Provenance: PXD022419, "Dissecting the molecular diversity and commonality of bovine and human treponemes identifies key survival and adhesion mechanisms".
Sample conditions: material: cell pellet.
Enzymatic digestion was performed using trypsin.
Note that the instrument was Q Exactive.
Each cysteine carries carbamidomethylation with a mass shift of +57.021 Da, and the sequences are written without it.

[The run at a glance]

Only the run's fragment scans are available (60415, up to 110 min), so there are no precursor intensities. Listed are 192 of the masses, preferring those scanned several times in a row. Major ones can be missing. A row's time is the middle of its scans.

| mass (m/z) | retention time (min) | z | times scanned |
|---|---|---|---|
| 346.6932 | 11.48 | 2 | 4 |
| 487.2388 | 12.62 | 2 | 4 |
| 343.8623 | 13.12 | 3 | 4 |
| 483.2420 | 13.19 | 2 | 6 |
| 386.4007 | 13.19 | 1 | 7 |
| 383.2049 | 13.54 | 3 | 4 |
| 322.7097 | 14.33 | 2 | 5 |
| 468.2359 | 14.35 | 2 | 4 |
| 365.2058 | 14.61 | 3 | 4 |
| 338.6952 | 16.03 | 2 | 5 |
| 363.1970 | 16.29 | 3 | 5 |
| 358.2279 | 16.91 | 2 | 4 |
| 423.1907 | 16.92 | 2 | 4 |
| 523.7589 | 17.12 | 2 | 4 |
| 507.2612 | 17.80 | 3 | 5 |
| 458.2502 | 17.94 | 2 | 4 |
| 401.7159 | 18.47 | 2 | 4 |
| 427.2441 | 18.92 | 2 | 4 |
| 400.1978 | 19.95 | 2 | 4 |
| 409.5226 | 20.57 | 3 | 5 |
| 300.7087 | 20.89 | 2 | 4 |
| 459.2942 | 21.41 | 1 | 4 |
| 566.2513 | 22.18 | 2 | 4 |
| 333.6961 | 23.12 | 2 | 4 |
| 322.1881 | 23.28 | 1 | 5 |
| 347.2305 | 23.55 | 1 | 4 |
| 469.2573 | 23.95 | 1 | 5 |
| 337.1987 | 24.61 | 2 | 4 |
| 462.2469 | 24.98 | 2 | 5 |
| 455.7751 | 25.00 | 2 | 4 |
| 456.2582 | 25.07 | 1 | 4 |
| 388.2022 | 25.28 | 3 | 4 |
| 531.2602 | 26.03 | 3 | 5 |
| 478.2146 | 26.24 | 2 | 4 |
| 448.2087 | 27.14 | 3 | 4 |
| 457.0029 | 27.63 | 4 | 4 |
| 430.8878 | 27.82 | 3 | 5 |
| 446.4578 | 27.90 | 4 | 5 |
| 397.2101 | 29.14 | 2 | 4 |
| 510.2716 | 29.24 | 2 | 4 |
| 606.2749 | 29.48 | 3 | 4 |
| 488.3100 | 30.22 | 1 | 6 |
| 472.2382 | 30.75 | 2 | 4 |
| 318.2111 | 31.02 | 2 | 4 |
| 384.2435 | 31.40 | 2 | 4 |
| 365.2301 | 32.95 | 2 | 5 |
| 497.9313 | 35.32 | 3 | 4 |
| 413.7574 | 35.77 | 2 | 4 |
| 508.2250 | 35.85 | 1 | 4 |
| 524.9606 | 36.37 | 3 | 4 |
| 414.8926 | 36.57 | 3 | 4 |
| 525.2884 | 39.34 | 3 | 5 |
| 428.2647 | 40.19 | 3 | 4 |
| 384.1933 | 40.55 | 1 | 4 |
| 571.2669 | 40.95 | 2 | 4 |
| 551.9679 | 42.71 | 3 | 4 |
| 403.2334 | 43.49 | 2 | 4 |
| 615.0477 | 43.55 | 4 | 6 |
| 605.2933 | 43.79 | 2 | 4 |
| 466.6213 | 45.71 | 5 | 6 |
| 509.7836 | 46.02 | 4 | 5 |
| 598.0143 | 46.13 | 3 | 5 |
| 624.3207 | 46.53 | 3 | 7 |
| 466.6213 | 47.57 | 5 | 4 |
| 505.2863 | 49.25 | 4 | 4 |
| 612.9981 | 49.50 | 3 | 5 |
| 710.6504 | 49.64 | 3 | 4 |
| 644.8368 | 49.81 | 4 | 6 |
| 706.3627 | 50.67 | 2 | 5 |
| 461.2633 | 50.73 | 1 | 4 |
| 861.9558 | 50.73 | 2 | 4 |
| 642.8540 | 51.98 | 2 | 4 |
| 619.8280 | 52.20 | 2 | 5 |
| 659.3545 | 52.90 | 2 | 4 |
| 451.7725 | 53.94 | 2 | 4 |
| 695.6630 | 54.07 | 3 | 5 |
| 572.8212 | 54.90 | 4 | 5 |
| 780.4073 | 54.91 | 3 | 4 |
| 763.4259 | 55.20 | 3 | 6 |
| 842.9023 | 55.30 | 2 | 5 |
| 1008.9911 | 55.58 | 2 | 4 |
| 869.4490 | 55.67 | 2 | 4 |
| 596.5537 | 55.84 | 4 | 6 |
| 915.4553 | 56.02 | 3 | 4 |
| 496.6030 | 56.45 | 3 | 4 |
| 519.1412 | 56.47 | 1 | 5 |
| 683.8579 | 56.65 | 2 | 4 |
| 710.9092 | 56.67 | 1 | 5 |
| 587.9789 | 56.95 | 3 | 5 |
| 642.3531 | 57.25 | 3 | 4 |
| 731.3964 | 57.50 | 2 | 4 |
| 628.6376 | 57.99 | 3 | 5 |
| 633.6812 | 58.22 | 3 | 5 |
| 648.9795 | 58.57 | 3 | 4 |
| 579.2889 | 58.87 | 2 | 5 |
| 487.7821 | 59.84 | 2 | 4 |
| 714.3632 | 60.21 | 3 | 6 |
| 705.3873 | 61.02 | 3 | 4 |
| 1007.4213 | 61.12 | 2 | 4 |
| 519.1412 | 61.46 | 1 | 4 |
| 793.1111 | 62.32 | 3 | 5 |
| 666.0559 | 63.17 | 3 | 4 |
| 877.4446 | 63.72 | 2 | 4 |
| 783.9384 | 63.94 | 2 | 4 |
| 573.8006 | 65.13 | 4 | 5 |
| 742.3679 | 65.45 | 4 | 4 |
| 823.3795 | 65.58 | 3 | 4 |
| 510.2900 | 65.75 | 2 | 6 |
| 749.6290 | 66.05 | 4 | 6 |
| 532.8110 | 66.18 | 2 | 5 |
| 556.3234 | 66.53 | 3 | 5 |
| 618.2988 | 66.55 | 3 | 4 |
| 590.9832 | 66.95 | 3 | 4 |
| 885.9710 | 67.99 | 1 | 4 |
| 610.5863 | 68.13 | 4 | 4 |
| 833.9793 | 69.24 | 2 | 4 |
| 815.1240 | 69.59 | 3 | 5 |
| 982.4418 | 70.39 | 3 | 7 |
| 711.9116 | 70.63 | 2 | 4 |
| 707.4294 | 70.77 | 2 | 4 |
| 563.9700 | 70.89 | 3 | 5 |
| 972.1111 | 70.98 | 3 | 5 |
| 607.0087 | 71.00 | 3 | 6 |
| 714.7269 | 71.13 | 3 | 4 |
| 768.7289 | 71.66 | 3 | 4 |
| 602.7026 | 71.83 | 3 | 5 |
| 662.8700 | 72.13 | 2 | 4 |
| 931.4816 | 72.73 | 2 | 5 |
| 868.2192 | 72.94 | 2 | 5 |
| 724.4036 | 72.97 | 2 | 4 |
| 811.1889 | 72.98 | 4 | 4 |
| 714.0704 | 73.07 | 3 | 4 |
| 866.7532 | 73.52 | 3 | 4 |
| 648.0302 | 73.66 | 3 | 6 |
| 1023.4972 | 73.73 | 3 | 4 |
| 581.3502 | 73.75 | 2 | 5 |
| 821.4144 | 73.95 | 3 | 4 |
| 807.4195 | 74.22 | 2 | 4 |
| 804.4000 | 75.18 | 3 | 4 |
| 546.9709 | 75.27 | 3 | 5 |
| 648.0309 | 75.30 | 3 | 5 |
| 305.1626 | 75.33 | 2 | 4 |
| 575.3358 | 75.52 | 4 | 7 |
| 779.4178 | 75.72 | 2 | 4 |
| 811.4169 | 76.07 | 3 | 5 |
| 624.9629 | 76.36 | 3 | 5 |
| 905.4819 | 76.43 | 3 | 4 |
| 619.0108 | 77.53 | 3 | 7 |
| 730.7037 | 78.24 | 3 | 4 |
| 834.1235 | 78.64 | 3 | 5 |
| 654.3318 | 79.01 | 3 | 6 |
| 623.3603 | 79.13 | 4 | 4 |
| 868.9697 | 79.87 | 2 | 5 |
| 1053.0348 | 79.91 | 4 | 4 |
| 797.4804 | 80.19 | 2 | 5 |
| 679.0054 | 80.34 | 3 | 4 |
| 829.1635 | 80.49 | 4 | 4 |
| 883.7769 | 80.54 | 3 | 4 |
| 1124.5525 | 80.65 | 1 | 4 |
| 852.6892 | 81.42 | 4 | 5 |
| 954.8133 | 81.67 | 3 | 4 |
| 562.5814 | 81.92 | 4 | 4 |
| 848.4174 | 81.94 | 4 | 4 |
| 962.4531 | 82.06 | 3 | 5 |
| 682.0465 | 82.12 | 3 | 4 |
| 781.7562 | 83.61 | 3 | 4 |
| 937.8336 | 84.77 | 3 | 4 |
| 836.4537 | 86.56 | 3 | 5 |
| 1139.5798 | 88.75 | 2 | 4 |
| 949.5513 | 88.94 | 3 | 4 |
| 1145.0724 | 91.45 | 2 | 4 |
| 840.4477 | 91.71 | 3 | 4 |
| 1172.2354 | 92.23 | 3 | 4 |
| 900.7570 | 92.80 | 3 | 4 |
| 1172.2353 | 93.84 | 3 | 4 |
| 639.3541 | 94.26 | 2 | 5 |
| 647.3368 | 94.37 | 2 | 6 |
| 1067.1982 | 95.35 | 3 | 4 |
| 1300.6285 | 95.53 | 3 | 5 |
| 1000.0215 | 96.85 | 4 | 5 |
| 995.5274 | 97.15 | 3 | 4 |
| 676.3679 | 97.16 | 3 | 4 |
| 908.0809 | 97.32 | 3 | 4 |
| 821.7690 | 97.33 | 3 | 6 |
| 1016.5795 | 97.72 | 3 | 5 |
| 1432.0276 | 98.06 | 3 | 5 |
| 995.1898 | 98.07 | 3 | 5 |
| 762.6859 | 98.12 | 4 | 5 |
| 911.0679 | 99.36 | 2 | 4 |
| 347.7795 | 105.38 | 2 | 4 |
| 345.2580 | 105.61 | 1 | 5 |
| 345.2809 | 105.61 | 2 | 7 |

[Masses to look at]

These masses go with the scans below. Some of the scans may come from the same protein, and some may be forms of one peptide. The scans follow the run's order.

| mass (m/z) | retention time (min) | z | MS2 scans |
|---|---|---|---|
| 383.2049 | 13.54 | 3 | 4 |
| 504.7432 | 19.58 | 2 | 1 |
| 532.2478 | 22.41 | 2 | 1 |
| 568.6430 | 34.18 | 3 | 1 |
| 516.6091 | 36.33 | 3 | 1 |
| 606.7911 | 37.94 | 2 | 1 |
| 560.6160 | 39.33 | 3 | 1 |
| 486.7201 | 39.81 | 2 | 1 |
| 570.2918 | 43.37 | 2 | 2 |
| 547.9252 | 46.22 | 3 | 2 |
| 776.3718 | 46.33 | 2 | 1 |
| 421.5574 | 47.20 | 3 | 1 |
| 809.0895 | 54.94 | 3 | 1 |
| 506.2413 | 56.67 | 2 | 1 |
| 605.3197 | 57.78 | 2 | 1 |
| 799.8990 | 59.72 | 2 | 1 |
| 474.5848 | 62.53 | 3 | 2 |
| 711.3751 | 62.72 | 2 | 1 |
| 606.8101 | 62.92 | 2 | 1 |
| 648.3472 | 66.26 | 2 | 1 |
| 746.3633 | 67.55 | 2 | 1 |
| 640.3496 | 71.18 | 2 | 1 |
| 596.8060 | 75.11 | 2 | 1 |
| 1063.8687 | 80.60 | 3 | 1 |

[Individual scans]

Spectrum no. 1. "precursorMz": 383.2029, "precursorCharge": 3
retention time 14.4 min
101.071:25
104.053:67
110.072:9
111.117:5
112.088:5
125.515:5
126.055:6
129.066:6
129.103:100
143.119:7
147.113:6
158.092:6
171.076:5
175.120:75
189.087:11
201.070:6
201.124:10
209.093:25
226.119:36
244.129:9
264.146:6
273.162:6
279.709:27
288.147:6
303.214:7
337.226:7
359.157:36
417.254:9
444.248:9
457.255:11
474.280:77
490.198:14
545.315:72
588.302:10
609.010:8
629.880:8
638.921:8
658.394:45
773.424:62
Peptide call: MDKDIAGNKR
Est. probability: 99%
Next best: none
Fragment assignments:
y1	175.120
y2	303.214
y3	417.254
y4	474.280
y5	545.315
y5(2+)	273.162
y6	658.394
y7	773.424
b4	490.198
y1-NH3	158.092
y4-NH3	457.255
internal AG-CO	101.071
internal AG	129.066
internal DK	244.129
internal DKD	359.157
Imm-M	104.053
Imm-R-NH3	112.088

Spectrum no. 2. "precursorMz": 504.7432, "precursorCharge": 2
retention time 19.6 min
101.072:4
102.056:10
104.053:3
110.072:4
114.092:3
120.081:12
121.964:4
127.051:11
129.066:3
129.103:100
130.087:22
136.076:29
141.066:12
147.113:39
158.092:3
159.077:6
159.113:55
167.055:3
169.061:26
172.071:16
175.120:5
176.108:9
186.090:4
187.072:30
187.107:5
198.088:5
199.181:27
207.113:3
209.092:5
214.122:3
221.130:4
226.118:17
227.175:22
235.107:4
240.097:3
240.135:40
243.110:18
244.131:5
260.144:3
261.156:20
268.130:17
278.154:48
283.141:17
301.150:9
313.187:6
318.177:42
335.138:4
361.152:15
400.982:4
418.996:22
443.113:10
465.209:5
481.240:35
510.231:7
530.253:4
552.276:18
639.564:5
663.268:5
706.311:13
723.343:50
Peptide call: EGVGNAYGNK
Est. probability: 99%
Next best: none
Fragment assignments:
y1	147.113
y2	261.156
y3	318.177
y4	481.240
y5	552.276
y7	723.343
b2	187.072
y1-H2O	129.103
y1-NH3	130.087
y2-NH3	244.131
y3-NH3	301.150
y7-NH3	706.311
b2-H2O	169.061
b3-H2O	268.130
b6-H2O	510.231
a1	102.056
a2	159.077
internal GN	172.071
internal AY-CO	207.113
internal AY	235.107
internal GNA	243.110
internal YGN	335.138
Imm-Y	136.076

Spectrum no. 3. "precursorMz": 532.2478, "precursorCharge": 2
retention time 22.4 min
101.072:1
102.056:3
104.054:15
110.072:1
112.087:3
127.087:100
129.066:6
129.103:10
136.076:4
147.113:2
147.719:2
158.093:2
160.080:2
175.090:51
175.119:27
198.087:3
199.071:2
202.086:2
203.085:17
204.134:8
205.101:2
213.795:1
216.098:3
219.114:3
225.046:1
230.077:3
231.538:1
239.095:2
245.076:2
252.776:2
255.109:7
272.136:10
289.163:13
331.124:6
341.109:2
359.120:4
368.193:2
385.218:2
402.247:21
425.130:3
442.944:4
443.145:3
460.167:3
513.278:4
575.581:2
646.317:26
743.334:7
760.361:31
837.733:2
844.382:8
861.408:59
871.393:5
Peptide call: AMTNDEINR
Est. probability: 99%
Next best: none
Fragment assignments:
y1	175.119
y2	289.163
y3	402.247
y5	646.317
y6	760.361
y7	861.408
b2	203.085
y1-NH3	158.093
y2-NH3	272.136
y3-NH3	385.218
y4-H2O	513.278
y6-NH3	743.334
y7-NH3	844.382
a2	175.090
internal TN-H2O	198.087
internal TN	216.098
internal ND	230.077
internal DE	245.076
internal TND	331.124
internal NDE-H2O	341.109
internal NDE	359.120
internal TNDE	460.167
Imm-E	102.056
Imm-M	104.054
Imm-R-NH3	112.087

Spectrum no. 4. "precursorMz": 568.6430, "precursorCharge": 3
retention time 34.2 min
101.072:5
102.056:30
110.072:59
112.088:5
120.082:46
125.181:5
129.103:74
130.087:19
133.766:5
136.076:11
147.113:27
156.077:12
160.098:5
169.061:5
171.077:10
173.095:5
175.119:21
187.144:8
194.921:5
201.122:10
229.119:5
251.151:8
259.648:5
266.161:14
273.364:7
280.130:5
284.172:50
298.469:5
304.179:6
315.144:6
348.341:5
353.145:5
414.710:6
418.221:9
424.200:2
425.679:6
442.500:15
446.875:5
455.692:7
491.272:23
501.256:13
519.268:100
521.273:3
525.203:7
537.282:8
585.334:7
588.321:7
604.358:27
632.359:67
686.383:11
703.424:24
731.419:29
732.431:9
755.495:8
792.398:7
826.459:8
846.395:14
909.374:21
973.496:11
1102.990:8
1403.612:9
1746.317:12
Peptide call: RFNTLVEGTTSTIHK
Est. probability: 99%
Next best: none
Fragment assignments:
y1	147.113
y2	284.172
y5	585.334
y6	686.383
y9	973.496
b2	304.179
b3	418.221
b4	519.268
b5	632.359
b6	731.419
y1-H2O	129.103
y1-NH3	130.087
y2-H2O	266.161
b4-H2O	501.256
a4	491.272
a5	604.358
a6	703.424
internal VE-CO	201.122
internal VE	229.119
internal IH	251.151
Imm-E	102.056
Imm-H	110.072
Imm-R-NH3	112.088
Imm-F	120.082

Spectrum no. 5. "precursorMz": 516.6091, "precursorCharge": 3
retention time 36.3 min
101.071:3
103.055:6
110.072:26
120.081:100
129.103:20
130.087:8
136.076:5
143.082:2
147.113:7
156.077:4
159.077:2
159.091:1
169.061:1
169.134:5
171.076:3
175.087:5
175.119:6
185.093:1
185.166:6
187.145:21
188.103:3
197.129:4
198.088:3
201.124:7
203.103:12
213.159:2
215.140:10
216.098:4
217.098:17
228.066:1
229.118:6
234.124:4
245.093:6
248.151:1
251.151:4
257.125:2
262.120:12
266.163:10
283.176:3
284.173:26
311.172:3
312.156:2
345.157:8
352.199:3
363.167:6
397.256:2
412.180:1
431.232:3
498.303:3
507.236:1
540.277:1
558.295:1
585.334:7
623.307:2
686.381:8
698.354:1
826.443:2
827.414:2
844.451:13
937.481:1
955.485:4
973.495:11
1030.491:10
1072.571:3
Relative to scan 4, this peptide measures about 156.10 Da lighter. Shared peaks include scan 4's y1, y2, y5, y6 and y9. Moved by the same mass: scan 4's b3 to 262.120 (b2 here), b4 to 363.167 (b3 here).
Peptide call: FNTLVEGTTSTIHK
Est. probability: 99%
Next best: none
Fragment assignments:
y1	147.113
y2	284.173
y3	397.256
y4	498.303
y5	585.334
y6	686.381
y8	844.451
y9	973.495
y10	1072.571
b2	262.120
b3	363.167
y1-H2O	129.103
y1-NH3	130.087
y2-H2O	266.163
y8-H2O	826.443
y8-NH3	827.414
y9-H2O	955.485
b2-NH3	245.093
b3-H2O	345.157
b5-NH3	558.295
a2	234.124
internal GT	159.077
internal TT-H2O	185.093
internal LV-CO	185.166
internal TL-CO	187.145
internal NT-CO	188.103
internal TL-H2O	197.129
internal NT-H2O	198.088
internal VE-CO	201.124
internal TT	203.103
internal LV	213.159
internal TL	215.140
internal NT	216.098
internal VE	229.118
internal IH	251.151
internal TIH	352.199
Imm-H	110.072
Imm-F	120.081

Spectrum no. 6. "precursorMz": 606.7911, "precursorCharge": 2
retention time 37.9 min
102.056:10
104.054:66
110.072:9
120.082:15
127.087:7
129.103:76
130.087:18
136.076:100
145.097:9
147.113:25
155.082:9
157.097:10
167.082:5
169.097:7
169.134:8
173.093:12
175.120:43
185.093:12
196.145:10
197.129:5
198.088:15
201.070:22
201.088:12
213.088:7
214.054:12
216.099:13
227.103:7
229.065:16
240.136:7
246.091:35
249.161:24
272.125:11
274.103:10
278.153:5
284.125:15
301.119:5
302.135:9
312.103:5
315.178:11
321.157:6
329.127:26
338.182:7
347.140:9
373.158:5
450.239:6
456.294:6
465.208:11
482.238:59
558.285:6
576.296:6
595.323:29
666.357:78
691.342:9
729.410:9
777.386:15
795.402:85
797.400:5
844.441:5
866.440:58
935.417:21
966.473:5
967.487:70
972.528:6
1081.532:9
Peptide call: MNTAEALGSYR
Est. probability: 99%
Next best: none
Fragment assignments:
y1	175.120
y2	338.182
y4	482.238
y5	595.323
y6	666.357
y7	795.402
y8	866.440
y9	967.487
y10	1081.532
b2	246.091
b3	347.140
y2-NH3	321.157
y4-NH3	465.208
y7-H2O	777.386
b2-NH3	229.065
b3-H2O	329.127
internal TA-CO	145.097
internal TA-H2O	155.082
internal TA	173.093
internal NT-H2O	198.088
internal AE	201.088
internal NT	216.099
internal AEA	272.125
internal TAE-H2O	284.125
internal TAE	302.135
Imm-E	102.056
Imm-M	104.054
Imm-Y	136.076

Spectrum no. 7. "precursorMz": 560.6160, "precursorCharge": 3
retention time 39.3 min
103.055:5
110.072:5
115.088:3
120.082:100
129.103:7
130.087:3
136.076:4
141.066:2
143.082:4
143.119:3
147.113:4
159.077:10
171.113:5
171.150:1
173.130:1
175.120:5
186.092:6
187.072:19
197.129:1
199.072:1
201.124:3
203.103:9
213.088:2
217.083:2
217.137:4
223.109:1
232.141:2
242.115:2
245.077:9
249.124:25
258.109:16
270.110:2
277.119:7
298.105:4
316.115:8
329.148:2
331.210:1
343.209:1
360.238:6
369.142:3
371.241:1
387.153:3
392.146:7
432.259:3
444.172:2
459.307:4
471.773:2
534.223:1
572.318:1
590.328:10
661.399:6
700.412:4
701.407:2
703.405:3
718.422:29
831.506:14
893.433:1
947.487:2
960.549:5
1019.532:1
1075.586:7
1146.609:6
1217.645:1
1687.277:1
Peptide call: FEDAAADELGTTVGRK
Est. probability: 99%
Next best: none
Fragment assignments:
y1	147.113
y3	360.238
y4	459.307
y6	661.399
y6(2+)	331.210
y7	718.422
y8	831.506
y9	960.549
y10	1075.586
y11	1146.609
y12	1217.645
b2	277.119
b3	392.146
b5	534.223
y1-H2O	129.103
y1-NH3	130.087
y3-NH3	343.209
y7-H2O	700.412
y7-NH3	701.407
y9-H2O(2+)	471.773
a2	249.124
internal AA-CO	115.088
internal GT-H2O	141.066
internal AA	143.082
internal LG-CO	143.119
internal GT	159.077
internal LG	171.113
internal TV-CO	173.130
internal DA	187.072
internal TV	201.124
internal TT	203.103
internal ED-CO	217.083
internal ED	245.077
internal DAA	258.109
internal EDA-H2O	298.105
internal EDA	316.115
internal DAAA	329.148
internal EDAA	387.153
Imm-F	120.082

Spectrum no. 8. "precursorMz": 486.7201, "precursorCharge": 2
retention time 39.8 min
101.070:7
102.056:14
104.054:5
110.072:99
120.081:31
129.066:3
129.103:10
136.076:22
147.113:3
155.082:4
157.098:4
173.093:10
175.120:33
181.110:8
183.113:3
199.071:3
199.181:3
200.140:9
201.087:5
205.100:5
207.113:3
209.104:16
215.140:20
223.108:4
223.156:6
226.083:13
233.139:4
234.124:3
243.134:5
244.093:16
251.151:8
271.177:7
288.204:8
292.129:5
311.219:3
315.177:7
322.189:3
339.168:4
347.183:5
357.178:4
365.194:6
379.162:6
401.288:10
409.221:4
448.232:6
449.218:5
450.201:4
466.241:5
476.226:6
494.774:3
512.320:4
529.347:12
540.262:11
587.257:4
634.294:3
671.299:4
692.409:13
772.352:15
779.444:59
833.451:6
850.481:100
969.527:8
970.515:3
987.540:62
Peptide call: AETMMSFR
Est. probability: 99%
Next best: none
Fragment assignments:
y1	175.120
y2	322.189
y3	409.221
y4	540.262
y5	671.299
y6	772.352
b2	201.087
a2	173.093
Imm-E	102.056
Imm-M	104.054
Imm-F	120.081
Apparently also in the isolation window: IENLHASYQIIR [z=3] - b2 243.134, y2 288.204, b3 357.178, y3 401.288, y4 529.347, y5 692.409, y6 779.444, y7 850.481, y8 987.540

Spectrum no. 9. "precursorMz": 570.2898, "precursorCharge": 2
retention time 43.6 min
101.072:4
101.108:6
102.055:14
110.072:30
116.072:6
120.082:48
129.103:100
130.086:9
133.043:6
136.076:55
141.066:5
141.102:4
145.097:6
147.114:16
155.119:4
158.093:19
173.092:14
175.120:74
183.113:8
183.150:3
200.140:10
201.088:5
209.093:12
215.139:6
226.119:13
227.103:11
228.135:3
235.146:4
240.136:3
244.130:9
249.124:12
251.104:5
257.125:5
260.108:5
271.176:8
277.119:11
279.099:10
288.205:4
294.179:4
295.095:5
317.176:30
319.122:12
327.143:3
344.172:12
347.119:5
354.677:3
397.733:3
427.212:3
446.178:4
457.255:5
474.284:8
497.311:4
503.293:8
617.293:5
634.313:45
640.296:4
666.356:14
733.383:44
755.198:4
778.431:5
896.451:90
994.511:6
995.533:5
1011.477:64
Peptide call: KDYVCWLR
Est. probability: 99%
Next best: none
Fragment assignments:
y1	175.120
y2	288.205
y3	474.284
y4	634.313
y5	733.383
y6	896.451
y7	1011.477
b2	244.130
y1-NH3	158.093
y2-NH3	271.176
y3-NH3	457.255
y4-NH3	617.293
b2-H2O	226.119
b2-NH3	227.103
a1	101.108
internal DY-CO	251.104
internal VC	260.108
internal DY	279.099
internal CW-CO	319.122
internal CW	347.119
Imm-C(cam)	133.043
Imm-Y	136.076

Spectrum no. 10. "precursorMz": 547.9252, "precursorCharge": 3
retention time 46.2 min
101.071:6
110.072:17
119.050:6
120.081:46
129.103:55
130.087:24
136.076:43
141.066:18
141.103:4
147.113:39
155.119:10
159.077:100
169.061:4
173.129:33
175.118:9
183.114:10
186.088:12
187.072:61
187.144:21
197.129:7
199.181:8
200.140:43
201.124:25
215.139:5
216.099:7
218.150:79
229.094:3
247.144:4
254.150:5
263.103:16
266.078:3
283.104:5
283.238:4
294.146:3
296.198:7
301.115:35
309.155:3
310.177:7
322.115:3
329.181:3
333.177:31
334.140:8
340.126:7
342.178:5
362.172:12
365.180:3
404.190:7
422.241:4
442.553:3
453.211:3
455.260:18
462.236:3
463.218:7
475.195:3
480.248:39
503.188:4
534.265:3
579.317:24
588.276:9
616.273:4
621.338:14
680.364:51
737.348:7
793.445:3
Peptide call: YSDHLFVNDEGFAK
Est. probability: 90%
Next best: none
Fragment assignments:
y1	147.113
y2	218.150
y3(2+)	183.114
y4	422.241
b4	503.188
b5	616.273
y1-H2O	129.103
y1-NH3	130.087
y2-H2O	200.140
y2-NH3	201.124
a4	475.195
a5	588.276
internal SDH-H2O	322.115
internal EGF	334.140
internal SDH	340.126
internal SDHL	453.211
Imm-H	110.072
Imm-F	120.081
Imm-Y	136.076
Apparently also in the isolation window: DANITVFDAK [z=2] - b2 187.072, b3 301.115, y3 333.177, y4 480.248, y5 579.317, y6 680.364, y7 793.445

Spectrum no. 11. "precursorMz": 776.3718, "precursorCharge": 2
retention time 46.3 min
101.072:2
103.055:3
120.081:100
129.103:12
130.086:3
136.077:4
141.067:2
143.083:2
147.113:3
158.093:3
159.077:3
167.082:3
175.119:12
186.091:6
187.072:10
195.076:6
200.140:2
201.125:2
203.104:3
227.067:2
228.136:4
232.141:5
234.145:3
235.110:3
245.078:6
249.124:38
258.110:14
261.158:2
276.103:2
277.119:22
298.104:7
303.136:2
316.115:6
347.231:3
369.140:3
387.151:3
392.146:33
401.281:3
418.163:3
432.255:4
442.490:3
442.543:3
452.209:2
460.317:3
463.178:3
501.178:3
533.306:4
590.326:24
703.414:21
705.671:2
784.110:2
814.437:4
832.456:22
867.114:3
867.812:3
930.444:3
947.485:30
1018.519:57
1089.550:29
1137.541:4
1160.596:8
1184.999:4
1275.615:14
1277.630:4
Relative to scan 7, this peptide measures about 128.10 Da lighter. Shared peaks include that scan's b2 and b3. Shifted by that mass: that scan's y3 to 232.141 (y2 here), y6 to 533.306 (y5 here), y7 to 590.326 (y6 here), y8 to 703.414 (y7 here), y9 to 832.456 (y8 here).
Peptide call: FEDAAADELGTTVGR
Est. probability: 99%
Next best: none
Fragment assignments:
y1	175.119
y2	232.141
y4	432.255
y5	533.306
y6	590.326
y7	703.414
y8	832.456
y9	947.485
y10	1018.519
y11	1089.550
y12	1160.596
y13	1275.615
b2	277.119
b3	392.146
b4	463.178
y1-NH3	158.093
y8-H2O	814.437
a2	249.124
internal GT-H2O	141.067
internal AA	143.083
internal GT	159.077
internal DA	187.072
internal TV	201.125
internal TT	203.104
internal ED-H2O	227.067
internal ED	245.078
internal DAA	258.110
internal EDA-H2O	298.104
internal EDA	316.115
internal EDAA	387.151
Imm-F	120.081

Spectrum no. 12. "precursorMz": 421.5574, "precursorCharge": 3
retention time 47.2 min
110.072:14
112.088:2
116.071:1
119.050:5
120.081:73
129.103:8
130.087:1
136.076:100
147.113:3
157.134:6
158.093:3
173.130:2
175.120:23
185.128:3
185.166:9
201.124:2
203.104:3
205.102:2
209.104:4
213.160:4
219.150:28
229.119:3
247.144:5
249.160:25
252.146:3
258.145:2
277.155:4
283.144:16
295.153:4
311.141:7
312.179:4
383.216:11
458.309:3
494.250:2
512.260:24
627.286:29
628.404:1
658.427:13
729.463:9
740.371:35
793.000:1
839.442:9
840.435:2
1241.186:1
Peptide call: LYFVIDEAHR
Est. probability: 99%
Next best: none
Fragment assignments:
y1	175.120
y2	312.179
y3	383.216
y4	512.260
y5	627.286
y6	740.371
y7	839.442
b2	277.155
y1-NH3	158.093
y2-NH3	295.153
y4-H2O	494.250
a2	249.160
internal VI-CO	185.166
internal ID-CO	201.124
internal AH	209.104
internal VI	213.160
internal FV-CO	219.150
internal ID	229.119
internal FV	247.144
internal YF-CO	283.144
internal YF	311.141
Imm-H	110.072
Imm-R-NH3	112.088
Imm-F	120.081
Imm-Y	136.076

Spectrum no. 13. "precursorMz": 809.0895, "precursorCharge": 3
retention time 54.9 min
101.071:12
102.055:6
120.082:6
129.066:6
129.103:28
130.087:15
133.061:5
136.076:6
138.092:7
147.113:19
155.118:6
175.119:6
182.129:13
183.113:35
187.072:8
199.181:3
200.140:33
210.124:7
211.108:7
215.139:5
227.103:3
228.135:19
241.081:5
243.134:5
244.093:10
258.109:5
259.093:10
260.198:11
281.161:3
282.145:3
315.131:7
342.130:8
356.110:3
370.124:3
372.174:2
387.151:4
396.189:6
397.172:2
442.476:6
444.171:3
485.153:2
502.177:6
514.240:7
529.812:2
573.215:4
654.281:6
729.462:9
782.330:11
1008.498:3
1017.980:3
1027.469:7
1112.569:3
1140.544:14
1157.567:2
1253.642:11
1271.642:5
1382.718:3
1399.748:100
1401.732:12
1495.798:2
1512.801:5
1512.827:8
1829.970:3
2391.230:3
Peptide call: QVADQEEILPEDTLDREAIIK
Est. probability: 90%
Next best: none
Fragment assignments:
y1	147.113
y2	260.198
y6	729.462
y9(2+)	529.812
y12	1399.748
y13	1512.827
b2	228.135
y1-H2O	129.103
y1-NH3	130.087
y12-NH3	1382.718
y13-NH3	1495.798
b2-H2O	210.124
b2-NH3	211.108
b3-H2O	281.161
b3-NH3	282.145
b4-H2O	396.189
b4-NH3	397.172
b6-NH3	654.281
b7-H2O	782.330
b9-H2O	1008.498
b18-H2O(2+)	1017.980
a1	101.071
a2	200.140
internal AD	187.072
internal TL	215.139
internal PE	227.103
internal EE-H2O	241.081
internal EI	243.134
internal DQ	244.093
internal QE	258.109
internal EE	259.093
internal ADQ	315.131
internal PED	342.130
internal EEI	372.174
internal QEE	387.151
internal ADQE	444.171
internal DQEE	502.177
Imm-E	102.055

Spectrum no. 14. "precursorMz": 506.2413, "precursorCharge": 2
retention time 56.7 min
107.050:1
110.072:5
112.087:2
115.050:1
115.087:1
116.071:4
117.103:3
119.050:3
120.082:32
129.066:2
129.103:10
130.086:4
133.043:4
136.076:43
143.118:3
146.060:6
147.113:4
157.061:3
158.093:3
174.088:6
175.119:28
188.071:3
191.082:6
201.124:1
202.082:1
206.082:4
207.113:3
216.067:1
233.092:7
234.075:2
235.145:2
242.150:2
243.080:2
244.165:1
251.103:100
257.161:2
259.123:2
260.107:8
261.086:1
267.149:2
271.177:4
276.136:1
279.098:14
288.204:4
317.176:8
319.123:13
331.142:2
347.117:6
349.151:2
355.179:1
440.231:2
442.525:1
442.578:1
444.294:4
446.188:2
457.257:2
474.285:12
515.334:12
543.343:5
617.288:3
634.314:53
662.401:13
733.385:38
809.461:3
Compared with scan 9, this peptide measures about 128.10 Da lighter. Shared peaks include scan 9's y1, y2, y3, y4 and y5.
Peptide call: DYVCWLR
Est. probability: 99%
Next best: none
Fragment assignments:
y1	175.119
y2	288.204
y3	474.285
y4	634.314
y5	733.385
b2	279.098
y1-NH3	158.093
y2-NH3	271.177
y3-NH3	457.257
y4-NH3	617.288
b2-H2O	261.086
a2	251.103
internal VC	260.107
internal CW-CO	319.123
internal CW	347.117
internal VCW	446.188
Imm-R-NH3	112.087
Imm-C(cam)	133.043
Imm-Y	136.076
Apparently also in the isolation window: NSFFAGLVR [z=2] - b2 202.082, b3 349.151, y4 444.294, y5 515.334, y6 662.401

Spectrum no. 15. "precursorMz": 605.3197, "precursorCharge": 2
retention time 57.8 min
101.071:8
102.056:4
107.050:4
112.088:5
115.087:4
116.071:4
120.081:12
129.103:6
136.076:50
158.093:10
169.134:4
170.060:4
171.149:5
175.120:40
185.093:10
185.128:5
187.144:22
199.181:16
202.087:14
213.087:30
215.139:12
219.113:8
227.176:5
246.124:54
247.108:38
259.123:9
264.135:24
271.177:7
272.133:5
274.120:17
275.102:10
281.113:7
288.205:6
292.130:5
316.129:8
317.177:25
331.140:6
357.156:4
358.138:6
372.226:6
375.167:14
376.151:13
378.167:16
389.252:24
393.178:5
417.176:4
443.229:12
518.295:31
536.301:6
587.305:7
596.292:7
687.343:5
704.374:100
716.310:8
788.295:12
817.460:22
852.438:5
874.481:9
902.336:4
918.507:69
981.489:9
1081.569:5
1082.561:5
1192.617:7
Peptide call: QYTIWETLR
Est. probability: 99%
Next best: none
Fragment assignments:
y1	175.120
y2	288.205
y3	389.252
y4	518.295
y5	704.374
y6	817.460
y7	918.507
y8	1081.569
b2	292.130
b3	393.178
y1-NH3	158.093
y2-NH3	271.177
y3-NH3	372.226
y5-NH3	687.343
b2-H2O	274.120
b2-NH3	275.102
b3-H2O	375.167
b3-NH3	376.151
a1	101.071
a2	264.135
internal TI-CO	187.144
internal TI	215.139
internal WE	316.129
internal WET	417.176
Imm-E	102.056
Imm-R-NH3	112.088
Imm-Y	136.076

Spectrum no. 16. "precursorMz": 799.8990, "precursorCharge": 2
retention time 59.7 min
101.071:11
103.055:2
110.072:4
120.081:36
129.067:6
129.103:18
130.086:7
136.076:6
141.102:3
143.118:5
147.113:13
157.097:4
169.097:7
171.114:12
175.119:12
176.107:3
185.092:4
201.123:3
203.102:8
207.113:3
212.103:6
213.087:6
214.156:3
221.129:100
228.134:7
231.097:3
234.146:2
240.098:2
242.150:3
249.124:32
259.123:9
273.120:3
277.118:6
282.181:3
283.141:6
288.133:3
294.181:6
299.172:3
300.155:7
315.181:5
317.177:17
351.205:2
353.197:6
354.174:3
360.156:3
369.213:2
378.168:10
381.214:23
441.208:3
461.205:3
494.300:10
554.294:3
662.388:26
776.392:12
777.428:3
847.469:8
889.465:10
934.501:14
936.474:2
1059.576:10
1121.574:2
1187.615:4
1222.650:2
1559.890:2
Peptide call: TFETWSANPAISFK
Est. probability: 99%
Next best: none
Fragment assignments:
y1	147.113
y2	294.181
y3	381.214
y4	494.300
y6	662.388
y8	847.469
y9	934.501
b2	249.124
b3	378.168
y1-H2O	129.103
y1-NH3	130.086
b3-H2O	360.156
b4-H2O	461.205
a2	221.129
internal PA-CO	141.102
internal PA	169.097
internal IS	201.123
internal ET-CO	203.102
internal NP	212.103
internal ET-H2O	213.087
internal ET	231.097
internal SAN	273.120
internal FE	277.118
internal PAI	282.181
internal ANP	283.141
internal TW	288.133
internal PAIS	369.213
Imm-F	120.081

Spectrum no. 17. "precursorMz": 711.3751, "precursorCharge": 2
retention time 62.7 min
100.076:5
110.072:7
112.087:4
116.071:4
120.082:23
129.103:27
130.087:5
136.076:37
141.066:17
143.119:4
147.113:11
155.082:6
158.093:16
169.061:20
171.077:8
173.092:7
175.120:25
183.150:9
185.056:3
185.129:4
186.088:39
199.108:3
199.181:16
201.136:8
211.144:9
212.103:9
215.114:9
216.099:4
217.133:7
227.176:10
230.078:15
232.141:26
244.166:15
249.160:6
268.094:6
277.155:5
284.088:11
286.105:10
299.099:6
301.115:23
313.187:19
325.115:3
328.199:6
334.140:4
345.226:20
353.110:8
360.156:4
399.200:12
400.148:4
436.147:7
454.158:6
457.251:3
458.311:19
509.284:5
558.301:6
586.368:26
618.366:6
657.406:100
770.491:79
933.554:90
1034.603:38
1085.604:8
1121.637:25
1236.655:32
Peptide call: ANDSTYIAQLLGR
Est. probability: 99%
Next best: none
Fragment assignments:
y1	175.120
y2	232.141
y3	345.226
y4	458.311
y5	586.368
y6	657.406
y7	770.491
y8	933.554
y9	1034.603
y10	1121.637
y11	1236.655
b2	186.088
b3	301.115
y2-NH3	215.114
y3-NH3	328.199
b2-NH3	169.061
b3-NH3	284.088
a2	158.093
internal IA	185.129
internal LL-CO	199.181
internal LL	227.176
internal ND	230.078
internal YI-CO	249.160
internal YI	277.155
internal IAQ	313.187
Imm-R-NH3	112.087
Imm-Y	136.076

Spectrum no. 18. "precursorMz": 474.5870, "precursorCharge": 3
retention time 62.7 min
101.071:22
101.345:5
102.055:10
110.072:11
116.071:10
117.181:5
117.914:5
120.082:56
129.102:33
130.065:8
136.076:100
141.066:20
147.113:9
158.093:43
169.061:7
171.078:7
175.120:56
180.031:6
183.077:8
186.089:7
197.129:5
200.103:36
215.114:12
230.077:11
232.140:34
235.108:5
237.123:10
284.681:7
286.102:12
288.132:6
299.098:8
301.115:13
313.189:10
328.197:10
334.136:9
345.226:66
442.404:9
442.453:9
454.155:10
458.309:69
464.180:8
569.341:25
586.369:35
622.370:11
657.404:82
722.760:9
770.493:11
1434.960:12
Same neutral mass as scan 17, in a different charge state and at about the same time. The peaks in common include scan 17's b3, y1, y2, y3, y4, y5, y6 and y7.
Peptide call: ANDSTYIAQLLGR
Est. probability: 99%
Next best: none
Fragment assignments:
y1	175.120
y2	232.140
y3	345.226
y4	458.309
y5	586.369
y6	657.404
y7	770.493
b2	186.089
b3	301.115
y2-NH3	215.114
y3-NH3	328.197
y5-NH3	569.341
b2-NH3	169.061
a2	158.093
internal AQ	200.103
internal ND	230.077
internal IAQ	313.189
Imm-Q	101.071
Imm-Y	136.076

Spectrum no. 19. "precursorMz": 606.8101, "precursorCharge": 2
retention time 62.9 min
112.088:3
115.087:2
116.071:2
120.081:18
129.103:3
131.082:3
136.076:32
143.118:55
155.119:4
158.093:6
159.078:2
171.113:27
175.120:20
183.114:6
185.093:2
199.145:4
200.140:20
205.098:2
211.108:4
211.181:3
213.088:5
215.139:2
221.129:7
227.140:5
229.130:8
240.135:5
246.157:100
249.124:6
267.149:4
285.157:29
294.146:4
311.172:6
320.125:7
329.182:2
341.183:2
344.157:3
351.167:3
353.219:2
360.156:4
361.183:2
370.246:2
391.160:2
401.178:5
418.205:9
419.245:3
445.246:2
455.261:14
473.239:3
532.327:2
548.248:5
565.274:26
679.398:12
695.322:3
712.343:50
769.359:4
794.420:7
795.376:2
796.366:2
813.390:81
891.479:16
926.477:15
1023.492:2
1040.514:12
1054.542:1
Peptide call: SAYPDFLIMR
Est. probability: 99%
Next best: none
Fragment assignments:
y1	175.120
y3	419.245
y4	532.327
y5	679.398
y6	794.420
y7	891.479
y8	1054.542
b2	159.078
y1-NH3	158.093
a2	131.082
a3	294.146
Imm-R-NH3	112.088
Imm-F	120.081
Imm-Y	136.076
Apparently also in the isolation window: GLNLTFFGDAR [z=2] - b2 171.113, y2 246.157, b3 285.157, y3 361.183, y4 418.205, y5 565.274, y6 712.343, y7 813.390, y8 926.477, y9 1040.514

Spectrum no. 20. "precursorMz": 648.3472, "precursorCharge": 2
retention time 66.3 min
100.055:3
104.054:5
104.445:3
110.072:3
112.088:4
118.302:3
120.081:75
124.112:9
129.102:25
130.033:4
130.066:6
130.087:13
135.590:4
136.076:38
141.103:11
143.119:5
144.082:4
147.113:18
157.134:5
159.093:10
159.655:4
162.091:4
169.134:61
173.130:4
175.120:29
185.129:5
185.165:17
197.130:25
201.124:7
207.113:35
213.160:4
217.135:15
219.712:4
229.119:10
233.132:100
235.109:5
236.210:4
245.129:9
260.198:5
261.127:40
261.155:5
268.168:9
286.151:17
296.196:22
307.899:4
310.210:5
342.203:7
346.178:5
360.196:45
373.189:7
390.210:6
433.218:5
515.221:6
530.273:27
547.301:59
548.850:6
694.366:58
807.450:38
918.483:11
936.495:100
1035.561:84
Peptide call: M[Oxidation]LVELFPFQR
Est. probability: 99%
Next best: none
Fragment assignments:
y1	175.120
y4	547.301
y5	694.366
y6	807.450
y7	936.495
y8	1035.561
b2	261.127
b3	360.196
y2-NH3	286.151
y3-NH3	433.218
y4-NH3	530.273
y7-H2O	918.483
b2-CH4SO	197.130
b3-CH4SO	296.196
a2	233.132
internal LV-CO	185.165
internal VE-CO	201.124
internal LV	213.160
internal FP-CO	217.135
internal VE	229.119
internal FP	245.129
internal LVE	342.203
internal PFQ	373.189
Imm-M	104.054
Imm-R-NH3	112.088
Imm-F	120.081

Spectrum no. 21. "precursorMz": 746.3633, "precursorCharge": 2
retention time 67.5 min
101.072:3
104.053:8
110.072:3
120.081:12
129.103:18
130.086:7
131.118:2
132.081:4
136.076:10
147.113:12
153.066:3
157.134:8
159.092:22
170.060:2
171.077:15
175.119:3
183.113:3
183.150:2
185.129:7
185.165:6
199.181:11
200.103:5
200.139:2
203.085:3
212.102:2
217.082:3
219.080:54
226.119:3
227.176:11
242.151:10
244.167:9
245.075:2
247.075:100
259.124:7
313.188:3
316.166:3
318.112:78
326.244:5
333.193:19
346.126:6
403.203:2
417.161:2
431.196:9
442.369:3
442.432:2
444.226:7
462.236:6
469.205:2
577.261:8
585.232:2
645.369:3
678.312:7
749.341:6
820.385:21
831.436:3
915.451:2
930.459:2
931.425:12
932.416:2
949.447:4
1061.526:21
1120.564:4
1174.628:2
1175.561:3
Peptide call: DMAILQAATDEWK
Est. probability: 99%
Next best: none
Fragment assignments:
y1	147.113
y2	333.193
y3	462.236
y4	577.261
y5	678.312
y6	749.341
y7	820.385
y9	1061.526
b2	247.075
b3	318.112
b4	431.196
b9	915.451
y1-H2O	129.103
y1-NH3	130.086
y2-NH3	316.166
y3-H2O	444.226
y8-NH3	931.425
a2	219.080
a4	403.203
internal AI-CO	157.134
internal AI	185.129
internal IL-CO	199.181
internal QA	200.103
internal MA	203.085
internal TD	217.082
internal IL	227.176
internal LQ	242.151
internal DE	245.075
internal LQA	313.188
internal TDE	346.126
internal ATDE	417.161
Imm-Q	101.072
Imm-M	104.053
Imm-W	159.092

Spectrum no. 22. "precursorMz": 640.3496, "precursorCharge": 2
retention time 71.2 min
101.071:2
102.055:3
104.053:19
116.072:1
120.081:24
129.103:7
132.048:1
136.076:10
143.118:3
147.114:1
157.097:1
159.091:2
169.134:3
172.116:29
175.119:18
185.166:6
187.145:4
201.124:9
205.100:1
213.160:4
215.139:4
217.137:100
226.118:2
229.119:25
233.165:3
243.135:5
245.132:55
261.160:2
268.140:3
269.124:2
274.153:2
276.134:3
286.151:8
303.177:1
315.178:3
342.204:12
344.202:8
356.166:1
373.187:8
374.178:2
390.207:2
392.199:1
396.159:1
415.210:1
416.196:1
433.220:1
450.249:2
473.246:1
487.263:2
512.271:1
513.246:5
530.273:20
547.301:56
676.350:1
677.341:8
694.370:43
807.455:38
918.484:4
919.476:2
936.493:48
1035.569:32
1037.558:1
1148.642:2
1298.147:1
Against scan 20, this peptide measures about 16.00 Da lighter. Shared peaks include scan 20's y1, y4, y5, y6, y7 and y8. Moved by the same mass: scan 20's b2 to 245.132, b3 to 344.202.
Peptide call: MLVELFPFQR
Est. probability: 99%
Next best: none
Fragment assignments:
y1	175.119
y2	303.177
y3	450.249
y4	547.301
y5	694.370
y6	807.455
y7	936.493
y8	1035.569
y9	1148.642
b2	245.132
b3	344.202
b4	473.246
y2-NH3	286.151
y3-NH3	433.220
y4-NH3	530.273
y5-NH3	677.341
y7-H2O	918.484
y7-NH3	919.476
a2	217.137
internal LV-CO	185.166
internal VE-CO	201.124
internal LV	213.160
internal EL-CO	215.139
internal VE	229.119
internal LF-CO	233.165
internal EL	243.135
internal LF	261.160
internal FQ	276.134
internal LVE	342.204
internal PFQ	373.187
internal FPF	392.199
Imm-Q	101.071
Imm-E	102.055
Imm-M	104.053
Imm-F	120.081

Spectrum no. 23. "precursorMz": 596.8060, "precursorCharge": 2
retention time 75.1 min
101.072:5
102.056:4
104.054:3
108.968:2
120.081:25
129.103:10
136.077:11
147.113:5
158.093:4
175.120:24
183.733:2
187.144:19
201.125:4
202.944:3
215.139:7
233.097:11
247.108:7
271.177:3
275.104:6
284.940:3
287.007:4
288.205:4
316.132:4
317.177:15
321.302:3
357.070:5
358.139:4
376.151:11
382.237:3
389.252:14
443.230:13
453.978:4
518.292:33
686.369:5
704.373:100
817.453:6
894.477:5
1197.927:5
Against scan 15, the neutral mass is about 17.03 Da lighter. The peaks in common include scan 15's y1, y2, y3, y4, y5 and y6. Moved by the same mass: scan 15's b2 to 275.104, b3 to 376.151.
Peptide call: [Gln->pyro-Glu]-QYTIWETLR
Est. probability: 99%
Next best: none
Fragment assignments:
y1	175.120
y2	288.205
y3	389.252
y4	518.292
y5	704.373
y6	817.453
b2	275.104
b3	376.151
y1-NH3	158.093
y2-NH3	271.177
y5-H2O	686.369
b3-H2O	358.139
a2	247.108
internal TI-CO	187.144
internal TI	215.139
internal WE	316.132
Imm-Q	101.072
Imm-E	102.056
Imm-Y	136.077

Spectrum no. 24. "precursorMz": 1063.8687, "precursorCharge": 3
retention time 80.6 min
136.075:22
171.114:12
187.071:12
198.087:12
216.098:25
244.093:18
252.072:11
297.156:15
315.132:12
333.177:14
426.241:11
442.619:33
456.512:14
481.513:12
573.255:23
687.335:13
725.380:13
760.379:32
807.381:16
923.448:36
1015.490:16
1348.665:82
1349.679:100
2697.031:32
Peptide call: NTVEEIVTALQASEGGEIPTNIYGEQIGEK
Est. probability: 60%
Next best: another sequence or form (confidence 40%)
Fragment assignments:
y3	333.177
y7	760.379
y8	923.448
y12	1348.665
b2	216.098
b5	573.255
b2-H2O	198.087
b3-H2O	297.156
internal IG	171.114
internal EG	187.071
internal EGG	244.093
internal GEQ	315.132
Imm-Y	136.075
y12 M+1	1349.679

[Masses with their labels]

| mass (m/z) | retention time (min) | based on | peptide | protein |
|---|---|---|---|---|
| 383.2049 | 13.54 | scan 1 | MDKDIAGNKR | DEAD/DEAH box helicase (A0AAE6M970) |
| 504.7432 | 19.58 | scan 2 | EGVGNAYGNK | DEAD/DEAH box helicase (A0AAE6M970) |
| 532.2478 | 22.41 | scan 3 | AMTNDEINR | DEAD/DEAH box helicase (A0AAE6M970) |
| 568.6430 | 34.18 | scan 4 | RFNTLVEGTTSTIHK | DEAD/DEAH box helicase (A0AAE6M970) |
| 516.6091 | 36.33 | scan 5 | FNTLVEGTTSTIHK | DEAD/DEAH box helicase (A0AAE6M970) |
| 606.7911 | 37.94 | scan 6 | MNTAEALGSYR | DEAD/DEAH box helicase (A0AAE6M970) |
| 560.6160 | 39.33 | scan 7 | FEDAAADELGTTVGRK | DEAD/DEAH box helicase (A0AAE6M970) |
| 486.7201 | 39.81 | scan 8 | AETMMSFR | DEAD/DEAH box helicase (A0AAE6M970) |
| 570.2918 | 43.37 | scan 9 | KDYVCWLR | DEAD/DEAH box helicase (A0AAE6M970) |
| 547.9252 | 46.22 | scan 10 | YSDHLFVNDEGFAK | DEAD/DEAH box helicase (A0AAE6M970) |
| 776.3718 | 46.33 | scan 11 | FEDAAADELGTTVGR | DEAD/DEAH box helicase (A0AAE6M970) |
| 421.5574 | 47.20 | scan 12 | LYFVIDEAHR | DEAD/DEAH box helicase (A0AAE6M970) |
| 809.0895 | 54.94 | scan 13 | QVADQEEILPEDTLDREAIIK | DEAD/DEAH box helicase (A0AAE6M970) |
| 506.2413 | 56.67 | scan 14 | DYVCWLR | DEAD/DEAH box helicase (A0AAE6M970) |
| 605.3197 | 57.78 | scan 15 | QYTIWETLR | DEAD/DEAH box helicase (A0AAE6M970) |
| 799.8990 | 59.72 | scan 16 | TFETWSANPAISFK | DEAD/DEAH box helicase (A0AAE6M970) |
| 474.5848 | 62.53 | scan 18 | ANDSTYIAQLLGR | DEAD/DEAH box helicase (A0AAE6M970) |
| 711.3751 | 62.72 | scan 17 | ANDSTYIAQLLGR | DEAD/DEAH box helicase (A0AAE6M970) |
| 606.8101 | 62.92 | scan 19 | SAYPDFLIMR | DEAD/DEAH box helicase (A0AAE6M970) |
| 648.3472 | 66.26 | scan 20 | M[Oxidation]LVELFPFQR | DEAD/DEAH box helicase (A0AAE6M970) |
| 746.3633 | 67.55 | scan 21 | DMAILQAATDEWK | DEAD/DEAH box helicase (A0AAE6M970) |
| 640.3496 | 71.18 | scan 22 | MLVELFPFQR | DEAD/DEAH box helicase (A0AAE6M970) |
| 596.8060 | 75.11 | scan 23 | [Gln->pyro-Glu]-QYTIWETLR | DEAD/DEAH box helicase (A0AAE6M970) |
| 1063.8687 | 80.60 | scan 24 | NTVEEIVTALQASEGGEIPTNIYGEQIGEK (uncertain) | DEAD/DEAH box helicase (A0AAE6M970), if the peptide is right |

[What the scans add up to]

- Scans 1, 2, 3, 4, 5, 6, 7, 8, 9, 10, 11, 12, 13, 14, 15, 16, 17, 18, 19, 20, 21, 22 and 23: 20 peptides of DEAD/DEAH box helicase (FUT82_12490, A0AAE6M970, Treponema phagedenis). These scans cover residues 1-10, 18-28, 141-149, 159-168, 209-223, 254-266, 374-381, 383-395, 454-467, 499-514, 543-563, 682-691, 780-793, 811-818, 839-848, 895-904 and 922-930 of its 938 residues. Scan 24 may belong here too.